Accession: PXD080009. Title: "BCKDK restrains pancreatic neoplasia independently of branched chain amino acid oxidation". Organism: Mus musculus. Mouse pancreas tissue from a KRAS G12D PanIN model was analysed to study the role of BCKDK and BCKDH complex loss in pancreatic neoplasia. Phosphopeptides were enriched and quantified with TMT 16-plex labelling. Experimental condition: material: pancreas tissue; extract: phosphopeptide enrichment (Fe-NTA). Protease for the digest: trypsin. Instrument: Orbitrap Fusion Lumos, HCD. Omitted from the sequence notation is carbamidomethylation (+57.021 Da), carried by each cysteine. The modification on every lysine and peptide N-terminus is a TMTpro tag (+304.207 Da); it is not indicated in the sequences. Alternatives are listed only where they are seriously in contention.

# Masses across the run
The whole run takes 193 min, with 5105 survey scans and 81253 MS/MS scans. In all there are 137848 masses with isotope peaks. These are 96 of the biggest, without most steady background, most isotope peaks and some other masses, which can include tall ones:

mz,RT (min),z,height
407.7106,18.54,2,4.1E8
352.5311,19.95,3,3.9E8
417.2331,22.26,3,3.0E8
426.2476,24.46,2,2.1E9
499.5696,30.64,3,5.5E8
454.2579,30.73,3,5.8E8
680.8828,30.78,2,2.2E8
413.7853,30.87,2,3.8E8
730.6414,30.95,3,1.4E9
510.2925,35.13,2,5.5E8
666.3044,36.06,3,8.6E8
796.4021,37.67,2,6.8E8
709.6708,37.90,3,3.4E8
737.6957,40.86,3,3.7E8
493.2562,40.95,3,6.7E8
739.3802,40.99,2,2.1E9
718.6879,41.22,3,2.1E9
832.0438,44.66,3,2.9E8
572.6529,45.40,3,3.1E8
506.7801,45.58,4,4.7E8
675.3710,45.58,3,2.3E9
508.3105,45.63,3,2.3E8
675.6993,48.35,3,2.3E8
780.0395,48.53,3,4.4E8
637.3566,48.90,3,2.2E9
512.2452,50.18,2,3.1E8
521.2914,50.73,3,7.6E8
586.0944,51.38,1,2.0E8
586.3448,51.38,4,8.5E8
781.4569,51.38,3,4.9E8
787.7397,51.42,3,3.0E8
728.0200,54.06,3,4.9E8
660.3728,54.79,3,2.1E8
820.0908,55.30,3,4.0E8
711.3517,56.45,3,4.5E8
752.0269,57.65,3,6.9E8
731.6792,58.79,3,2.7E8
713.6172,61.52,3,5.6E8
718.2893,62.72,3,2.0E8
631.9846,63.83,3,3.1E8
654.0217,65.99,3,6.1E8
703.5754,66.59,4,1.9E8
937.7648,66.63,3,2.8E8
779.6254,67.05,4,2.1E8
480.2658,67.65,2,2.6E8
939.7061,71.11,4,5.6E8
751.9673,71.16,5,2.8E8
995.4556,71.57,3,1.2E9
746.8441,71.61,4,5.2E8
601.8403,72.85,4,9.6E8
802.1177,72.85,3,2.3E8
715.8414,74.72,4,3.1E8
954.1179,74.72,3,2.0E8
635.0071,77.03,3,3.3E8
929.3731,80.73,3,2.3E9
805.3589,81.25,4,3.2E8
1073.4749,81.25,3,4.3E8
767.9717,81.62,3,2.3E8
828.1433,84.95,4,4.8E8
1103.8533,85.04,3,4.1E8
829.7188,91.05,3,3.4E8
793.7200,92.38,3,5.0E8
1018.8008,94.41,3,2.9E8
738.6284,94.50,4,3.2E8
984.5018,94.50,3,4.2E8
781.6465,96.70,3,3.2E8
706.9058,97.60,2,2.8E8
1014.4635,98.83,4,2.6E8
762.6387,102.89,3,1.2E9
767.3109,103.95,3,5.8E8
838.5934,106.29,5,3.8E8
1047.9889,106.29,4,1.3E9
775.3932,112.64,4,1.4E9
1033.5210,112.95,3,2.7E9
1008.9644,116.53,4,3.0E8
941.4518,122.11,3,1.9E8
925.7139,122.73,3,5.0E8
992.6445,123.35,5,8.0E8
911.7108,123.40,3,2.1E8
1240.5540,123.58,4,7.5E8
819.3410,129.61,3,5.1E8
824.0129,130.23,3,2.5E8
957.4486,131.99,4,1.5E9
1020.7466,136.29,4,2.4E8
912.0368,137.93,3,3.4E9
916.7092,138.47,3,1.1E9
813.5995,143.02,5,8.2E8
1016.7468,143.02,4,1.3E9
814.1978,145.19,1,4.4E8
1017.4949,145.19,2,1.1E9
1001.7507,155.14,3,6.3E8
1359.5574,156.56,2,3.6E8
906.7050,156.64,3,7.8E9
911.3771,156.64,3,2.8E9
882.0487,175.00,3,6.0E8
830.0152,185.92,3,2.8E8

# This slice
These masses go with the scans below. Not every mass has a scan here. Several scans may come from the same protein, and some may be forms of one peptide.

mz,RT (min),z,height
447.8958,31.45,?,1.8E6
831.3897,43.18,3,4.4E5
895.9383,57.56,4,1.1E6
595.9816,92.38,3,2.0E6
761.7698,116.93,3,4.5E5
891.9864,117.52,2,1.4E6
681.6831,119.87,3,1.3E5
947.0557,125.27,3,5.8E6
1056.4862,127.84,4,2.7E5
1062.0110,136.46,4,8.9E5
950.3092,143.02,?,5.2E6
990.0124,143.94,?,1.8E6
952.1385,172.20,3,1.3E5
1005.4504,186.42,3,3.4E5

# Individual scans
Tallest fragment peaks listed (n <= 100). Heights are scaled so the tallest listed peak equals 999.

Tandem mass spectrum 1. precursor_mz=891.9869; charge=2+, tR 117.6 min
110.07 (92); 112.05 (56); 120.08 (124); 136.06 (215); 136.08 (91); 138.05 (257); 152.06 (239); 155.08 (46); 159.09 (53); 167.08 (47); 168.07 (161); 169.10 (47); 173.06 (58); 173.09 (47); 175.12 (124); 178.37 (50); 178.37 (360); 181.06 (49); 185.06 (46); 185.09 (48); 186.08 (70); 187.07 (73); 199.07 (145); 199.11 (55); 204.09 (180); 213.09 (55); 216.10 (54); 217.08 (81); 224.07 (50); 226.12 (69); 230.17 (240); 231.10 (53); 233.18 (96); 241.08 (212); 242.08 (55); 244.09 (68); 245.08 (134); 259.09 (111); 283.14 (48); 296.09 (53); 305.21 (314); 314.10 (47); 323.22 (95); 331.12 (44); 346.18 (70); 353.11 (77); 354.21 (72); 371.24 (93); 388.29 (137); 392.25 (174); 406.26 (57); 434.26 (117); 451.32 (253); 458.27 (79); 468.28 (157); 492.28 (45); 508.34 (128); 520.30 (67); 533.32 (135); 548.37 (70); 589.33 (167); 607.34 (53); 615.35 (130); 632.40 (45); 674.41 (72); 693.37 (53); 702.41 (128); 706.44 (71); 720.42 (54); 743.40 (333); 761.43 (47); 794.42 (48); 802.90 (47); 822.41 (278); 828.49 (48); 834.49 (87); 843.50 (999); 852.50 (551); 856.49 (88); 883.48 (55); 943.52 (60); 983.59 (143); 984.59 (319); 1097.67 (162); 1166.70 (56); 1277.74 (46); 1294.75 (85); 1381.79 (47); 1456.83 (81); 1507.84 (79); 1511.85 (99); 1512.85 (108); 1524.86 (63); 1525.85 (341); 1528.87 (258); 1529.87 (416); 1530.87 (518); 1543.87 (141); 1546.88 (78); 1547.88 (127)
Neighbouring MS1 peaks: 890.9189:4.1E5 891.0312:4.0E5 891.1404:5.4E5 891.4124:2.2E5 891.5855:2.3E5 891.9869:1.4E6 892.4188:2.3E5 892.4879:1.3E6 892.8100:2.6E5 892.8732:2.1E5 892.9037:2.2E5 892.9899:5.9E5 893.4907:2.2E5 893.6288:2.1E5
Labelled peaks:
y1 +R: 175.12
y3 +PV: 371.24
y4 +S: 458.27
y9: 983.59
b1 +S: 392.25
b2 +Q: 520.30
y3-NH3: 354.21
b3-H3PO4: 589.33
b4-H3PO4: 702.41
tag ion: 305.21
Possible sequences:
1. SQS(+79.97)LPTTLLSPVR | possible
2. SQSLPT(+79.97)TLLSPVR | unlikely
3. SQSLPTT(+79.97)LLSPVR | unlikely

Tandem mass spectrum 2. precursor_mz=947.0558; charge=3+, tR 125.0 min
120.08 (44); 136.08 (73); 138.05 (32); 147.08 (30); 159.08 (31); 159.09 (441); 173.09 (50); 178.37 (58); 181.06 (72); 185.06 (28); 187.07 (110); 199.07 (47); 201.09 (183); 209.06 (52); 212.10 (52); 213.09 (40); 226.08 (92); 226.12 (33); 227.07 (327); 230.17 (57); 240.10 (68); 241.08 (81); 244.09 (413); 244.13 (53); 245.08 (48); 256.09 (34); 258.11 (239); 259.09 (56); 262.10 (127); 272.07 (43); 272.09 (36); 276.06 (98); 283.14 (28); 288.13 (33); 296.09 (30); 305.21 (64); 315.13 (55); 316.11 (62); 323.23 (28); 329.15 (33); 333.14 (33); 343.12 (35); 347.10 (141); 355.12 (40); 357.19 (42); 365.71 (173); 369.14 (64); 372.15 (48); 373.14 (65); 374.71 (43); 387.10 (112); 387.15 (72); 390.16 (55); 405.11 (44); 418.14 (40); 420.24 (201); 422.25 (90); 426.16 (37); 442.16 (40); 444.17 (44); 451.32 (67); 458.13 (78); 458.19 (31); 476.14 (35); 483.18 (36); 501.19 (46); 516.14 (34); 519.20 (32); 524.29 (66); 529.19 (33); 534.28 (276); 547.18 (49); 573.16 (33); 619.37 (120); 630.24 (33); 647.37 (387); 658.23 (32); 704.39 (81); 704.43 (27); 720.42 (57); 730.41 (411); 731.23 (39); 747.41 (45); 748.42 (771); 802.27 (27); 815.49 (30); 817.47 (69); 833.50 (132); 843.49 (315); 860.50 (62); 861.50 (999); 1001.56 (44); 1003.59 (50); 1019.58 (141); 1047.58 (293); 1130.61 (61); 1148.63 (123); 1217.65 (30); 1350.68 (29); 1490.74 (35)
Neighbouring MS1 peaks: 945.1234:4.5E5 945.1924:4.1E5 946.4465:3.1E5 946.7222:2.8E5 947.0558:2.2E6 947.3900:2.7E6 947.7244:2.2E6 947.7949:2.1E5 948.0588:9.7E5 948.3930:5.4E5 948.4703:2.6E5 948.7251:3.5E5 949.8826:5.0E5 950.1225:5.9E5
Labelled peaks:
y2 +EN: 262.10
y3 +A: 333.14
y4 +G: 390.16
y5 +E: 519.20
b1 +D: 420.24
b2 +N: 534.28
b3 +L: 647.37
b4 +T: 748.42
b5 +L: 861.50
b6 +W: 1047.58
b7 +T: 1148.63
b9 +SD: 1350.68
y2-H2O: 244.09
y2-NH3: 245.08
y3-H2O: 315.13
y3-NH3: 316.11
y4-H2O: 372.15
y4-NH3: 373.14
y5-H2O: 501.19
b4-H2O: 730.41
b5-H2O: 843.49
b7-H2O: 1130.61
b8-H2O: 1217.65
b11-H3PO4: 1490.74
a3: 619.37
a4: 720.42
a5: 833.50
a6: 1019.58
internal GE-CO: 159.08
internal AE-CO: 173.09
internal GE: 187.07
internal AE: 201.09
internal AGE-H2O: 240.10
internal EE-H2O: 241.08
internal AGE: 258.11
internal EE: 259.09
internal CD: 276.06
internal WT: 288.13
internal AAEG: 329.15
internal CDA: 347.10
internal ECD-H2O: 387.10
internal AGEE: 387.15
internal ECD: 405.11
internal CDAA: 418.14
internal GEEC: 476.14
imm W: 159.09
tag ion: 305.21
Possible sequences:
1. DNLTLWTSDS(+79.97)AGEECDAAEGAEN | probable

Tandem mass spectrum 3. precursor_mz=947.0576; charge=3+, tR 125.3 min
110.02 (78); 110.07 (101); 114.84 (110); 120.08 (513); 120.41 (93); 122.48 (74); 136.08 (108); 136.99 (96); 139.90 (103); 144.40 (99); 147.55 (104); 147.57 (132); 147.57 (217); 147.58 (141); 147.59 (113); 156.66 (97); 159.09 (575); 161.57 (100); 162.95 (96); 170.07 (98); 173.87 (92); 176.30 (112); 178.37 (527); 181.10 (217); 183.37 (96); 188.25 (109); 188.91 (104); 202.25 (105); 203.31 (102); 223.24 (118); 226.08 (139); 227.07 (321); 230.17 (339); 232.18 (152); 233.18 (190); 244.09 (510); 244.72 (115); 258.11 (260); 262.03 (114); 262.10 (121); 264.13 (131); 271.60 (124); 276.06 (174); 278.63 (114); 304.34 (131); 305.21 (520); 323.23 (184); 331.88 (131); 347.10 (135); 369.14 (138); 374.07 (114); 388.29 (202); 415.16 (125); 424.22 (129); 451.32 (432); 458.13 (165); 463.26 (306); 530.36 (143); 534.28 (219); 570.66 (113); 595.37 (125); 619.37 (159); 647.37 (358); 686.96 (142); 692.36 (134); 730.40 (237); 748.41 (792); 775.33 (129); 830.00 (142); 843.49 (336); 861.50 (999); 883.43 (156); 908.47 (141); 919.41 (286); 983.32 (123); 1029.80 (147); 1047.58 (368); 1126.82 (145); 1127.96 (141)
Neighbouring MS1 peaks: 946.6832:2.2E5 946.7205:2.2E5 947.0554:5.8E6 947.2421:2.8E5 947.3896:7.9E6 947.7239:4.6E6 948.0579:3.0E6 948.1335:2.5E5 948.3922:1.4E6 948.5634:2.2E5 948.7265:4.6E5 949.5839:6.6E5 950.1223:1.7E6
Labelled peaks:
y2 +EN: 262.10
b2 +DN: 534.28
b3 +L: 647.37
b4 +T: 748.41
b5 +L: 861.50
b6 +W: 1047.58
y2-H2O: 244.09
b4-H2O: 730.40
b5-H2O: 843.49
a3: 619.37
internal AGE: 258.11
internal CDA: 347.10
imm W: 159.09
tag ion: 305.21
Possible sequences:
1. DNLTLWTS(+79.97)DSAGEECDAAEGAEN | possible
2. DNLTLWTSDS(+79.97)AGEECDAAEGAEN | unlikely
3. DNLTLWT(+79.97)SDSAGEECDAAEGAEN | unlikely

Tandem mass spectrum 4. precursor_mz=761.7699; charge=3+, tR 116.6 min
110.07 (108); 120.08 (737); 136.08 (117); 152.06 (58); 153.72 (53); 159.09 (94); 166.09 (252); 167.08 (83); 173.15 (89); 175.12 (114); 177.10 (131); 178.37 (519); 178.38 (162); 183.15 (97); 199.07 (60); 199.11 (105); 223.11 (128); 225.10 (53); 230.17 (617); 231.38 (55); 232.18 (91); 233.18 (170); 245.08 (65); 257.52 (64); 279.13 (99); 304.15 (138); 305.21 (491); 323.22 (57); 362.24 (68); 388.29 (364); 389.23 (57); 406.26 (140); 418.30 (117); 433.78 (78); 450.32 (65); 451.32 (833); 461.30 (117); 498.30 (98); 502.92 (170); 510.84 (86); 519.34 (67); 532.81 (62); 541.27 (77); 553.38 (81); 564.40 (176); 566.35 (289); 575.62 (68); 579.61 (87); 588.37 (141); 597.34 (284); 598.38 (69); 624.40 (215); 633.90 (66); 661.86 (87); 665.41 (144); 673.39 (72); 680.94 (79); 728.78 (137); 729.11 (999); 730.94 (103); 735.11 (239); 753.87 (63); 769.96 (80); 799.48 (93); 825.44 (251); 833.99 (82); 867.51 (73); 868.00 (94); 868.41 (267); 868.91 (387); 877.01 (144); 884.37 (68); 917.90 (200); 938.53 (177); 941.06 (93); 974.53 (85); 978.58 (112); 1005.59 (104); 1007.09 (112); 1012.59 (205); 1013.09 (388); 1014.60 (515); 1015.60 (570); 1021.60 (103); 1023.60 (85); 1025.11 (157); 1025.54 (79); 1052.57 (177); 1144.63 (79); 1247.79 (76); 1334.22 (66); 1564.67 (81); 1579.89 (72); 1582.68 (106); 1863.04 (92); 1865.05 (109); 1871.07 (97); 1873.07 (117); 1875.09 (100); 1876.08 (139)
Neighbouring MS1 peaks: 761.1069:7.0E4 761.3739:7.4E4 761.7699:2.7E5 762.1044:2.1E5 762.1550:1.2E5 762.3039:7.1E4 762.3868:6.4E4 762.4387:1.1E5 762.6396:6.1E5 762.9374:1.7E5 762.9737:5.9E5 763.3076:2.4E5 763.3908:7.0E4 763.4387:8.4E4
Labelled peaks:
y1 +K: 451.32
y2 +D: 566.35
y3 +V: 665.41
y4 +C: 825.44
y5 +L: 938.53
y6 +N: 1052.57
y8 2+ +KL: 799.48
b1 +T: 406.26
b2 +L: 519.34
b6 2+: 673.39
y9-H3PO4 2+: 833.99
b3-H3PO4: 588.37
b4-H3PO4 2+: 510.84
b6-H3PO4: 1247.79
b6-H3PO4 2+: 624.40
b7-H3PO4 2+: 680.94
b10-H3PO4 2+: 868.00
precursor-H3PO4 3+: 729.11
tag ion: 305.21
Possible sequences:
1. TLS(+79.97)KLNLCVDK | confident

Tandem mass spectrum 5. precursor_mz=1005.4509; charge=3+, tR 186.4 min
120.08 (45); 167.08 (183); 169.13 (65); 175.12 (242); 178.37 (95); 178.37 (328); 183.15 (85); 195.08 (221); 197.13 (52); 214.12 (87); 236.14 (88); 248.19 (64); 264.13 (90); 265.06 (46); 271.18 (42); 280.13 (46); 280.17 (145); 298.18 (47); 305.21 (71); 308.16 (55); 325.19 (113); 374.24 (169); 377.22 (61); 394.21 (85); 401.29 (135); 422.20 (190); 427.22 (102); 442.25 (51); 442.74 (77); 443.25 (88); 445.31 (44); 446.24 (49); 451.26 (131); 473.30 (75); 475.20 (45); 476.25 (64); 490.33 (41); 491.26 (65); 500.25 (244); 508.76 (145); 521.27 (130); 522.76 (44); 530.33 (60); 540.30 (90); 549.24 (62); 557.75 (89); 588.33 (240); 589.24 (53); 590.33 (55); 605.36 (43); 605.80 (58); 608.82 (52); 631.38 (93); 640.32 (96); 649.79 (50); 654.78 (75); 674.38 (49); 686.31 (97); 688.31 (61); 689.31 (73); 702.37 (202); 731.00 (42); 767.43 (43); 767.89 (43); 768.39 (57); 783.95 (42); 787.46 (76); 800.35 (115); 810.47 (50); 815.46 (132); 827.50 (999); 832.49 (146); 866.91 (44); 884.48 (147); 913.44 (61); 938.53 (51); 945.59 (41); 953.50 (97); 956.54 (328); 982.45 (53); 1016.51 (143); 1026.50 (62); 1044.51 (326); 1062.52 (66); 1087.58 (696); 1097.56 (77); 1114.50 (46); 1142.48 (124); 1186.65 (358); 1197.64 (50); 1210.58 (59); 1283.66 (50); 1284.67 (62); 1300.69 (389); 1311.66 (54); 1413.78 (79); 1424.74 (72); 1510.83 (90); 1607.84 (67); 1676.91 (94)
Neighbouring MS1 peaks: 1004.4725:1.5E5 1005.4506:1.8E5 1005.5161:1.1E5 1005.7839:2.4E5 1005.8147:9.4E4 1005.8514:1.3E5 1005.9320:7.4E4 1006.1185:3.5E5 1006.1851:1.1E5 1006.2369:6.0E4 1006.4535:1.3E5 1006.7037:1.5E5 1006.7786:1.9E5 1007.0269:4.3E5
Labelled peaks:
y1 +R: 175.12
y3 +LI: 401.29
y4 +E: 530.33
y5 +T: 631.38
y7 +PV: 827.50
y8 +E: 956.54
y9 +M: 1087.58
y10 +V: 1186.65
y11 +N: 1300.69
y12 +L: 1413.78
y13 +P: 1510.83
b3 +S(+79.97)VD: 686.31
b4 +N: 800.35
b5 +L: 913.44
y2-NH3: 271.18
y7-NH3: 810.47
y8-H2O: 938.53
y11-NH3: 1283.66
y15-H3PO4: 1676.91
b2-H3PO4: 473.30
b3-H3PO4: 588.33
b4-H3PO4: 702.37
b5-H3PO4: 815.46
b6-H3PO4: 982.45
b7-H3PO4: 1142.48
internal PV-CO: 169.13
internal PV: 197.13
internal NV: 214.12
internal PS(+79.97): 265.06
internal PVT-H2O: 280.17
internal PVT: 298.18
internal PLN: 325.19
internal EPVT: 427.22
internal VTEL: 443.25
internal PS(+79.97)PL: 475.20
internal PVTEL: 540.30
internal PS(+79.97)PLN: 589.24
internal PS(+79.97)PLNV: 688.31
tag ion: 305.21
y11-NH3 isotope: 1284.67
Possible sequences:
1. S(+79.97)VDNLS(+79.97)CPS(+79.97)PLNVMEPVTELIR | confident

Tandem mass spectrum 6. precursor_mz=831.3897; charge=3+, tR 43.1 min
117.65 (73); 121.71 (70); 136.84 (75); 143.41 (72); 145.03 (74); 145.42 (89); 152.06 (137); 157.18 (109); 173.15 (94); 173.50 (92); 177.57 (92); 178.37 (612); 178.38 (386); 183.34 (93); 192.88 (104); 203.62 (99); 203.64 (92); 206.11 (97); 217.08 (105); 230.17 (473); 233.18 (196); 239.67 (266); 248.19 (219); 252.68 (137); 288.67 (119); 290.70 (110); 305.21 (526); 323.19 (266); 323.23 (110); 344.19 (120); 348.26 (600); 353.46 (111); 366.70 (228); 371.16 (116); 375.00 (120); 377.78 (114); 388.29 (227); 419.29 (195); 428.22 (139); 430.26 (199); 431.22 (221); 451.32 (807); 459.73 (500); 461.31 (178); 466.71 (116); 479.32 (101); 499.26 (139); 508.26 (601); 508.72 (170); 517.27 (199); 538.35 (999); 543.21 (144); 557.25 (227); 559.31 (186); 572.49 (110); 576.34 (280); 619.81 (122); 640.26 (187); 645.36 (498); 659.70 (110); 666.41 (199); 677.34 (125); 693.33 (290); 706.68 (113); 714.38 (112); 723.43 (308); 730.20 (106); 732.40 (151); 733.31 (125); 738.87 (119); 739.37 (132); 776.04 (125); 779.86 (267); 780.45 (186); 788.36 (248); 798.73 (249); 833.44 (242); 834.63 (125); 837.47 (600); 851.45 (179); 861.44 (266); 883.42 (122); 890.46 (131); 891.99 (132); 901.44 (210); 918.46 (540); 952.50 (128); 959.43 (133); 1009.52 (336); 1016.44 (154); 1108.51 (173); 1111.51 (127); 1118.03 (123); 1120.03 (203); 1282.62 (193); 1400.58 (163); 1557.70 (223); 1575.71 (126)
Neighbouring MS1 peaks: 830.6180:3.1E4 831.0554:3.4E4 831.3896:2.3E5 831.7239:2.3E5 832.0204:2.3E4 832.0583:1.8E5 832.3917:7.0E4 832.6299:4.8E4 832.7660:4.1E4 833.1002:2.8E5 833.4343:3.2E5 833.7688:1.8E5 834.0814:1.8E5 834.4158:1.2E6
Labelled peaks:
y1 +K: 451.32
y2 +S: 538.35
y3 +Q: 666.41
y4 +G: 723.43
y5 +G: 780.45
y6 +G: 837.47
y7 +D: 952.50
y8 +G: 1009.52
y11 +GSE: 1282.62
y13 2+ +PP: 738.87
b1 +R: 461.31
b2 +D: 576.34
b2 2+: 288.67
b6: 1016.44
b6 2+: 508.72
b7 2+ +P: 557.25
b2-NH3: 559.31
b3-H3PO4: 645.36
b3-H3PO4 2+: 323.19
b4-H3PO4: 732.40
b4-H3PO4 2+: 366.70
b5-H3PO4: 861.44
b5-H3PO4 2+: 431.22
b6-H3PO4: 918.46
b6-H3PO4 2+: 459.73
b7-H3PO4 2+: 508.26
b11-H3PO4 2+: 693.33
b11-H2O 2+: 733.31
b13-H3PO4: 1557.70
precursor-H3PO4 3+: 798.73
internal SE: 217.08
internal SEGP: 371.16
internal PGSEGD: 543.21
tag ion: 305.21
y13 2+ isotope: 739.37
Possible sequences:
1. RDS(+79.97)SEGPPGSEGDGGGQSK | probable

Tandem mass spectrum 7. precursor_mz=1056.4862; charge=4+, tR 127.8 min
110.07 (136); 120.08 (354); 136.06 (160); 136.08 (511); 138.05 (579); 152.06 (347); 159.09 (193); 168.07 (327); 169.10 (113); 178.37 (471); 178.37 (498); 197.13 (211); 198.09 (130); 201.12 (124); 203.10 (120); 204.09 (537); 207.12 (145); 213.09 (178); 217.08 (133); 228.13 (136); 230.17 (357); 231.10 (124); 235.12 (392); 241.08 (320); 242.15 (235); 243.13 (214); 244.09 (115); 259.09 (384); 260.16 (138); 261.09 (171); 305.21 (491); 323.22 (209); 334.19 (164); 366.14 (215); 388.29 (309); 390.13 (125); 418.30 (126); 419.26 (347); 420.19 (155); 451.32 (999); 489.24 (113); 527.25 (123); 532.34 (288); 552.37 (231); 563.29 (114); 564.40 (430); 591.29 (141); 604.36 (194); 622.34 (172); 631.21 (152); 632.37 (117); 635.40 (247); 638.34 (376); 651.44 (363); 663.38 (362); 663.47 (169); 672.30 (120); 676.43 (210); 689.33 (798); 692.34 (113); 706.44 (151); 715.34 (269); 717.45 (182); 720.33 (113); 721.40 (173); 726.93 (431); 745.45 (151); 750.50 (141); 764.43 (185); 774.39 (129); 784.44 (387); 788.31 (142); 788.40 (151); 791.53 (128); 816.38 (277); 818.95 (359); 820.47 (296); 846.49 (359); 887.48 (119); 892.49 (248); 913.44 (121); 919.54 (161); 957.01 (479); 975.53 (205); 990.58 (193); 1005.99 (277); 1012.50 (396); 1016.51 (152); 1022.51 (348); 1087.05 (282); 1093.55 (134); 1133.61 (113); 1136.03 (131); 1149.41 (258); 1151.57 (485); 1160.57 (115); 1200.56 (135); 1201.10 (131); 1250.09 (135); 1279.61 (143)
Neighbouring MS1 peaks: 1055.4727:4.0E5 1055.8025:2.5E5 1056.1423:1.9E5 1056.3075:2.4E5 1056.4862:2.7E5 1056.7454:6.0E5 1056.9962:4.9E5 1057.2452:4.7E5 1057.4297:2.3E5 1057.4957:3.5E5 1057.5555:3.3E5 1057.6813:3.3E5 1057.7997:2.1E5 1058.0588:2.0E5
Labelled peaks:
y2 +QL: 260.16
y3 +C: 420.19
y6 +PAT: 689.33
y7 +V: 788.40
y9 +PH: 1022.51
y10 +A: 1093.55
y12 +GE: 1279.61
b1 +N: 419.26
b2 +I: 532.34
b3 +M: 663.38
b4 +T: 764.43
b5 +Q: 892.49
b7 2+ +QK: 726.93
b8 2+ +D: 784.44
b11 2+ +S(+79.97)FE: 1005.99
b13 2+ +ME: 1136.03
b14 2+ +E: 1200.56
b15 2+ +V: 1250.09
y2-H2O: 242.15
y2-NH3: 243.13
y6-NH3: 672.30
b9-H3PO4 2+: 818.95
b11-H3PO4 2+: 957.01
b13-H3PO4 2+: 1087.05
b14-H3PO4 2+: 1151.57
b15-H3PO4 2+: 1201.10
internal PHV: 334.19
internal EME: 390.13
internal KDS(+79.97): 715.34
imm H: 110.07
imm F: 120.08
tag ion: 305.21
Possible sequences:
1. NIMTQQKDS(+79.97)FEMEEVQSTEGEAPHVPATCQL | probable

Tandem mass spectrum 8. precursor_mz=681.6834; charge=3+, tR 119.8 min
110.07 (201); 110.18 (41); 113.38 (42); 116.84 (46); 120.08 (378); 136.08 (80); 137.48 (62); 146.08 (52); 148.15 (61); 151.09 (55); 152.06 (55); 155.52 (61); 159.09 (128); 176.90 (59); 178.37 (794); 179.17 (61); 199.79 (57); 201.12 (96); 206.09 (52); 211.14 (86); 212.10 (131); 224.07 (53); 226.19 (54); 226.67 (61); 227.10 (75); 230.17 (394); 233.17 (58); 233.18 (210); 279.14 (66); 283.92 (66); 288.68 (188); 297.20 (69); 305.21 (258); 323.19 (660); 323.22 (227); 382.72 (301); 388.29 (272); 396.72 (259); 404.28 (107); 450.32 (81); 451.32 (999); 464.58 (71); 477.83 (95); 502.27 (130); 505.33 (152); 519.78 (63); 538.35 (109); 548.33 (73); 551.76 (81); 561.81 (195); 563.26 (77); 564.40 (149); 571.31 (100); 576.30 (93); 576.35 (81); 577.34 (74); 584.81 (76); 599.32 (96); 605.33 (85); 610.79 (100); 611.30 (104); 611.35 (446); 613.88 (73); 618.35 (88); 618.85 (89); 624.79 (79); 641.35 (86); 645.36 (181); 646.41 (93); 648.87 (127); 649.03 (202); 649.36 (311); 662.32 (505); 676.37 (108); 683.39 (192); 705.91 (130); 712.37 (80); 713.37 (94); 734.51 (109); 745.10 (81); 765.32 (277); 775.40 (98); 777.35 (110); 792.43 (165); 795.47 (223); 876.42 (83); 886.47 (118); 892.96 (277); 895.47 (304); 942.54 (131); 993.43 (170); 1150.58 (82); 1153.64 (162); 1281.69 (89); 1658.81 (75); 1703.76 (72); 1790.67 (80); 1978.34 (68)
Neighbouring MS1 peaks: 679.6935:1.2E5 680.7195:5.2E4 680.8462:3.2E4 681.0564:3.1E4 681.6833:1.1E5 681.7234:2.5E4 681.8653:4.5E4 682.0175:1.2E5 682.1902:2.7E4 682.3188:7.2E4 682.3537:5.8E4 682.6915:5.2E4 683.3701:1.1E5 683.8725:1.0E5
Labelled peaks:
y1 +K: 451.32
y2 +C: 611.35
y4 +LA: 795.47
y5 +F: 942.54
y7 +PN: 1153.64
b2 +RD: 576.35
b2 2+: 288.68
b7 2+: 624.79
b3-H3PO4: 645.36
b3-H3PO4 2+: 323.19
b4-H3PO4: 792.43
b4-H3PO4 2+: 396.72
b6-H3PO4 2+: 502.27
precursor-H3PO4 3+: 649.03
imm F: 120.08
tag ion: 305.21
precursor-H3PO4 3+ isotope: 649.36
Possible sequences:
1. RDS(+79.97)FPNFLACK | confident

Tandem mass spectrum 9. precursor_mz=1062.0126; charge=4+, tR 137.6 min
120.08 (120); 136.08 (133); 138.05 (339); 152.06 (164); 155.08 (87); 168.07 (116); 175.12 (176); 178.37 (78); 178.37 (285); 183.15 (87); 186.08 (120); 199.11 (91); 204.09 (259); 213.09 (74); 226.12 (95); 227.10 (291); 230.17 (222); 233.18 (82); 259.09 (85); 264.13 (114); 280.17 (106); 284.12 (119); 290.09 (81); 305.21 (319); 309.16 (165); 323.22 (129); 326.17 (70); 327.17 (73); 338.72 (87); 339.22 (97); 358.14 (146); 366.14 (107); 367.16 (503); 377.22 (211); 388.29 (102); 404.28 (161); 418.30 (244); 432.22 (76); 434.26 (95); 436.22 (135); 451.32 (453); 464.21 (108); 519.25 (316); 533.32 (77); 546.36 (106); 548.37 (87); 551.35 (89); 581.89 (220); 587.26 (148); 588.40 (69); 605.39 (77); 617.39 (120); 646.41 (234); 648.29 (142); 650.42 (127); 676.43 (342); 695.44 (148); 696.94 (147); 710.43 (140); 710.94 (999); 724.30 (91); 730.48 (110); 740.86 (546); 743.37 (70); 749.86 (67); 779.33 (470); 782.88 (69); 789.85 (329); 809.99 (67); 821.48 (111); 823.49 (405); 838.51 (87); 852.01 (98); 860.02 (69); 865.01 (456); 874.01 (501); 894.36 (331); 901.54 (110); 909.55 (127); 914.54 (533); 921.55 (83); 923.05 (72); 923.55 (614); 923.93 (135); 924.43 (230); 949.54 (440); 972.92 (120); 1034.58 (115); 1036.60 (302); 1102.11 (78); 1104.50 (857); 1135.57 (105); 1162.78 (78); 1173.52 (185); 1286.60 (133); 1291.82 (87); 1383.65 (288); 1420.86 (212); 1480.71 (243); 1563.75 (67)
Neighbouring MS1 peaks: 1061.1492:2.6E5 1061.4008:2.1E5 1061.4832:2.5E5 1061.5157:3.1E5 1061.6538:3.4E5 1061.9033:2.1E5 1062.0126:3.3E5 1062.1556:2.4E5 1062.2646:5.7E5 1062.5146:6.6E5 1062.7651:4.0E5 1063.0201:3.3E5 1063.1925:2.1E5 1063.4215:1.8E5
Labelled peaks:
y1 +R: 175.12
y3 +QE: 432.22
y4 +S: 519.25
y5 +E: 648.29
y6 +M: 779.33
y7 +D: 894.36
y9 +PI: 1104.50
y13 2+: 789.85
b1 +L: 418.30
b2 +Q: 546.36
b3 +A: 617.39
b4 +L: 730.48
b5 +K: 1162.78
b5 2+: 581.89
b6 +E: 1291.82
b6 2+: 646.41
b7 +E: 1420.86
b7 2+: 710.94
b9 2+ +PQ: 823.49
b10 2+ +T: 874.01
b11 2+ +V: 923.55
b13 2+ +PE: 1036.60
b14 2+ +M: 1102.11
y10-H3PO4: 1173.52
y10-H3PO4 2+: 587.26
y11-H3PO4: 1286.60
y12-H3PO4: 1383.65
y13-H3PO4: 1480.71
y13-H3PO4 2+: 740.86
y17-H3PO4 2+: 972.92
b10-H2O 2+: 865.01
b11-H2O 2+: 914.54
internal PG: 155.08
internal EP-CO: 199.11
internal PQ: 226.12
internal EP: 227.10
internal EE: 259.09
internal PGE: 284.12
internal PQT-H2O: 309.16
internal VPE: 326.17
internal PQT: 327.17
internal PEM: 358.14
tag ion: 305.21
Possible sequences:
1. LQALKEEPQTVPEMPGET(+79.97)PPLS(+79.97)PIDMESQER | confident

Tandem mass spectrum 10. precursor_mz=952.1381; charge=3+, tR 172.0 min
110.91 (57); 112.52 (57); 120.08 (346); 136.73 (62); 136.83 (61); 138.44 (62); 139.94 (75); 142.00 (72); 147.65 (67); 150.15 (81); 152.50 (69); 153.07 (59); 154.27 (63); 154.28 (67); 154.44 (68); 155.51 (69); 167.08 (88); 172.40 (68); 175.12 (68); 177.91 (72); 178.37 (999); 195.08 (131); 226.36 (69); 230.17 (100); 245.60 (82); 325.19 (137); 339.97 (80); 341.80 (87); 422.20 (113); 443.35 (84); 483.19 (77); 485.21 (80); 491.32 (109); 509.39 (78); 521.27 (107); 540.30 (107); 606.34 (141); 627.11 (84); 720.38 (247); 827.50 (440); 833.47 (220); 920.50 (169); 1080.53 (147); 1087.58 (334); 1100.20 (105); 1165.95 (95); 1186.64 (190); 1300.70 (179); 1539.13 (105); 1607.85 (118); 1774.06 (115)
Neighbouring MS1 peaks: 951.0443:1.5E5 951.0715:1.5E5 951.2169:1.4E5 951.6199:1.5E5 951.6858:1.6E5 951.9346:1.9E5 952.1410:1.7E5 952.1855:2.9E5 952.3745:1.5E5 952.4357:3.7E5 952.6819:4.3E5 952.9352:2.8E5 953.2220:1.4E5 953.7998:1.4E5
Against scan 5, this peptide measures about 159.94 Da lighter. Shared peaks include scan 5's y1, y7, y9, y10 and y11.
Labelled peaks:
y1 +R: 175.12
y7: 827.50
y9 +ME: 1087.58
y10 +V: 1186.64
y11 +N: 1300.70
b2 +SV: 491.32
b3 +D: 606.34
b4 +N: 720.38
b5 +L: 833.47
b6 +S: 920.50
b7 +C: 1080.53
internal PLN: 325.19
internal PVTEL: 540.30
Possible sequences:
1. SVDNLSCPS(+79.97)PLNVMEPVTELIR | confident

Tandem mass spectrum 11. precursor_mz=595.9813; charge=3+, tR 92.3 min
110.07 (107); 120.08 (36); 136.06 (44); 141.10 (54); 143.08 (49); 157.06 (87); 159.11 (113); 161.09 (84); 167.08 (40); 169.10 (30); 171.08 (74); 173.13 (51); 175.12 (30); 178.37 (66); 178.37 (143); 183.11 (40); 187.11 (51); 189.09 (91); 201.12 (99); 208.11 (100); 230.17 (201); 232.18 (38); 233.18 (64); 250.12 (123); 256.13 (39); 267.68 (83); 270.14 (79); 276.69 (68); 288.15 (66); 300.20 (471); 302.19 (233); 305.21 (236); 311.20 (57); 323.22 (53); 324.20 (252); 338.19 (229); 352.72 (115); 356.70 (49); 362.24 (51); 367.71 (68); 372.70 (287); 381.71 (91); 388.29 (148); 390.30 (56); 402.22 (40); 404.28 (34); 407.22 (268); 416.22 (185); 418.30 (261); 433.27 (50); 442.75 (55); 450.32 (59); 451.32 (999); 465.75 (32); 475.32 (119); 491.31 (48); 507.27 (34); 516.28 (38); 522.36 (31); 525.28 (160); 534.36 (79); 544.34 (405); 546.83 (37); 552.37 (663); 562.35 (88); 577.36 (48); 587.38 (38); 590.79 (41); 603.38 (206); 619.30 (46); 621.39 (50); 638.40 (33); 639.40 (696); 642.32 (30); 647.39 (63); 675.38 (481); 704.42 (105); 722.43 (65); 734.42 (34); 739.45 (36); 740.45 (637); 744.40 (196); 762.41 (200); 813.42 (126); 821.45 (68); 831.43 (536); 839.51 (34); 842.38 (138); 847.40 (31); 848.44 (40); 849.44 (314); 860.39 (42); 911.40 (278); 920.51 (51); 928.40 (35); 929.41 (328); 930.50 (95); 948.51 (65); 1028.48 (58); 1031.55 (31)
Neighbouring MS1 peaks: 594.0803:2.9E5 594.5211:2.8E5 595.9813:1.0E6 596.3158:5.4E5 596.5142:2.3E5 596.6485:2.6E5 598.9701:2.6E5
Labelled peaks:
y1 +K: 451.32
y2 +T: 552.37
y2 2+: 276.69
y3 +S: 639.40
y4 +T: 740.45
y5 +V: 839.51
b1 +I: 418.30
b2 +G: 475.32
b3 +S(+79.97): 642.32
b5 +MS: 860.39
y2-H2O: 534.36
y2-H2O 2+: 267.68
y3-H2O: 621.39
y3-H2O 2+: 311.20
y4-H2O: 722.43
b3-H3PO4: 544.34
b4-H3PO4: 675.38
b5-H3PO4: 762.41
b5-H2O: 842.38
b6-H3PO4: 849.44
b6-H2O: 929.41
b7-H3PO4: 948.51
b7-H2O: 1028.48
a1: 390.30
internal SV-CO: 159.11
internal TS-CO: 161.09
internal SV-H2O: 169.10
internal TS-H2O: 171.08
internal VT-CO: 173.13
internal VT-H2O: 183.11
internal SV: 187.11
internal TS: 189.09
internal VT: 201.12
internal SVT-H2O: 270.14
internal SVT: 288.15
tag ion: 305.21
Possible sequences:
1. IGS(+79.97)MSSVTSTK | confident

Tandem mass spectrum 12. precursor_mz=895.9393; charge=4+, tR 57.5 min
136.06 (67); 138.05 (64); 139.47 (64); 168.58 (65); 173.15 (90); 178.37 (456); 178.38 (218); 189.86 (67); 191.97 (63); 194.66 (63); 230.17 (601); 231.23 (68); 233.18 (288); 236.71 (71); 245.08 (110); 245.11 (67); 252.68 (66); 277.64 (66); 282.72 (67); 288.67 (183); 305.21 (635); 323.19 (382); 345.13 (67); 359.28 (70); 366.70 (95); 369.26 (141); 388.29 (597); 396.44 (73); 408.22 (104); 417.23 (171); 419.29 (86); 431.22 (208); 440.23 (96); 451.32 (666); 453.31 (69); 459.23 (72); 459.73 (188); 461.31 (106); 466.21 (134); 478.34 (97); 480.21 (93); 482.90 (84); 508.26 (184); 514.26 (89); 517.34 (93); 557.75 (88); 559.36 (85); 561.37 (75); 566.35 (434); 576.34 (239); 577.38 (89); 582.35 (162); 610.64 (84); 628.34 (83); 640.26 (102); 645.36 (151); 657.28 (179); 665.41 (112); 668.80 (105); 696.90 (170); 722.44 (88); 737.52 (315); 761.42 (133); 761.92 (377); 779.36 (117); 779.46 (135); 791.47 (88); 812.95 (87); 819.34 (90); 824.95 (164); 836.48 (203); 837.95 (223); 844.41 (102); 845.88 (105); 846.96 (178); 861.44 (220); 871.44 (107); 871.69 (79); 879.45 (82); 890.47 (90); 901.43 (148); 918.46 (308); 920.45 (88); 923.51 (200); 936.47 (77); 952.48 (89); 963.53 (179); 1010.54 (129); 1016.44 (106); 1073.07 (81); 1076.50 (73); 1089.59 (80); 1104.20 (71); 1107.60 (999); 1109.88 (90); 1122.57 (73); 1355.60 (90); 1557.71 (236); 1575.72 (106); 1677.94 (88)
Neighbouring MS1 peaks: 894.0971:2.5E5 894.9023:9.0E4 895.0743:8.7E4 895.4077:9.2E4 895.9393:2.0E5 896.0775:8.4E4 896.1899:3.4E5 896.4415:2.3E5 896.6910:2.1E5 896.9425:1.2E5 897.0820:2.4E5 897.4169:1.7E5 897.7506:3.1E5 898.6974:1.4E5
Compared with scan 6, the neutral mass is about 1088.58 Da heavier. Shared peaks include scan 6's b1, b2, b2 2+, b6 and y1.
Labelled peaks:
y1 +K: 451.32
y2 +D: 566.35
y3 +V: 665.41
y4 +G: 722.44
y5 +G: 779.46
y6 +G: 836.48
y7 +S: 923.51
y8 +S: 1010.54
y9 +P: 1107.60
y15 2+: 963.53
b1 +R: 461.31
b2 +D: 576.34
b2 2+: 288.67
b5 2+ +S(+79.97)SE: 480.21
b6 +G: 1016.44
y9-H2O: 1089.59
b3-H3PO4: 645.36
b3-H3PO4 2+: 323.19
b4-H3PO4 2+: 366.70
b5-H3PO4: 861.44
b5-H3PO4 2+: 431.22
b6-H3PO4: 918.46
b6-H3PO4 2+: 459.73
b7-H3PO4 2+: 508.26
b10-H2O 2+: 668.80
b13-H3PO4: 1557.71
b13-H3PO4 2+: 779.36
b13-H2O 2+: 819.34
precursor-H3PO4 4+: 871.44
tag ion: 305.21
precursor-H3PO4 4+ isotope: 871.69
Possible sequences:
1. RDS(+79.97)SEGPPGSEGDGGGQSKPSSGGGVDK | probable

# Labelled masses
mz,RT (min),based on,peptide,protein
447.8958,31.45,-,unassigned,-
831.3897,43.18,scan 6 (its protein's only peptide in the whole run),RDS(+79.97)SEGPPGSEGDGGGQSK,Snrk (rests on one peptide)
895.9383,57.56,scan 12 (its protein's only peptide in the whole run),RDS(+79.97)SEGPPGSEGDGGGQSKPSSGGGVDK,Snrk (rests on one peptide)
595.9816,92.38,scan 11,IGS(+79.97)MSSVTSTK,Itprid2
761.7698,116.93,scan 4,TLS(+79.97)KLNLCVDK,Itprid2
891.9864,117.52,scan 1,SQS(+79.97)LPTTLLSPVR (site uncertain),Itprid2
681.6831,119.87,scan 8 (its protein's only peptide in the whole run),RDS(+79.97)FPNFLACK,Ndufb7 (rests on one peptide)
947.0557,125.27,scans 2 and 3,DNLTLWTSDS(+79.97)AGEECDAAEGAEN,Ywhaq
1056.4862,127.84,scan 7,NIMTQQKDS(+79.97)FEMEEVQSTEGEAPHVPATCQL,Itprid2
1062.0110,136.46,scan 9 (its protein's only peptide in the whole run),LQALKEEPQTVPEMPGET(+79.97)PPLS(+79.97)PIDMESQER,Jun (rests on one peptide)
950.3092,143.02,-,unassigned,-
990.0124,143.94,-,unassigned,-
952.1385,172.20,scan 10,SVDNLSCPS(+79.97)PLNVMEPVTELIR,Itprid2
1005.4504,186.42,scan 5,S(+79.97)VDNLS(+79.97)CPS(+79.97)PLNVMEPVTELIR,Itprid2

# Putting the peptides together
- Scans 1, 4, 5, 7, 10 and 11: 5 peptides of Protein ITPRID2 (Itprid2, Q922B9). These scans cover residues 266-276, 297-307, 457-487, 736-748 and 1051-1072 of its 1252 residues.
- Scans 6 and 12: 2 peptides of SNF-related serine/threonine-protein kinase (Snrk, Q8VDU5). These scans cover residues 567-594 of its 748 residues.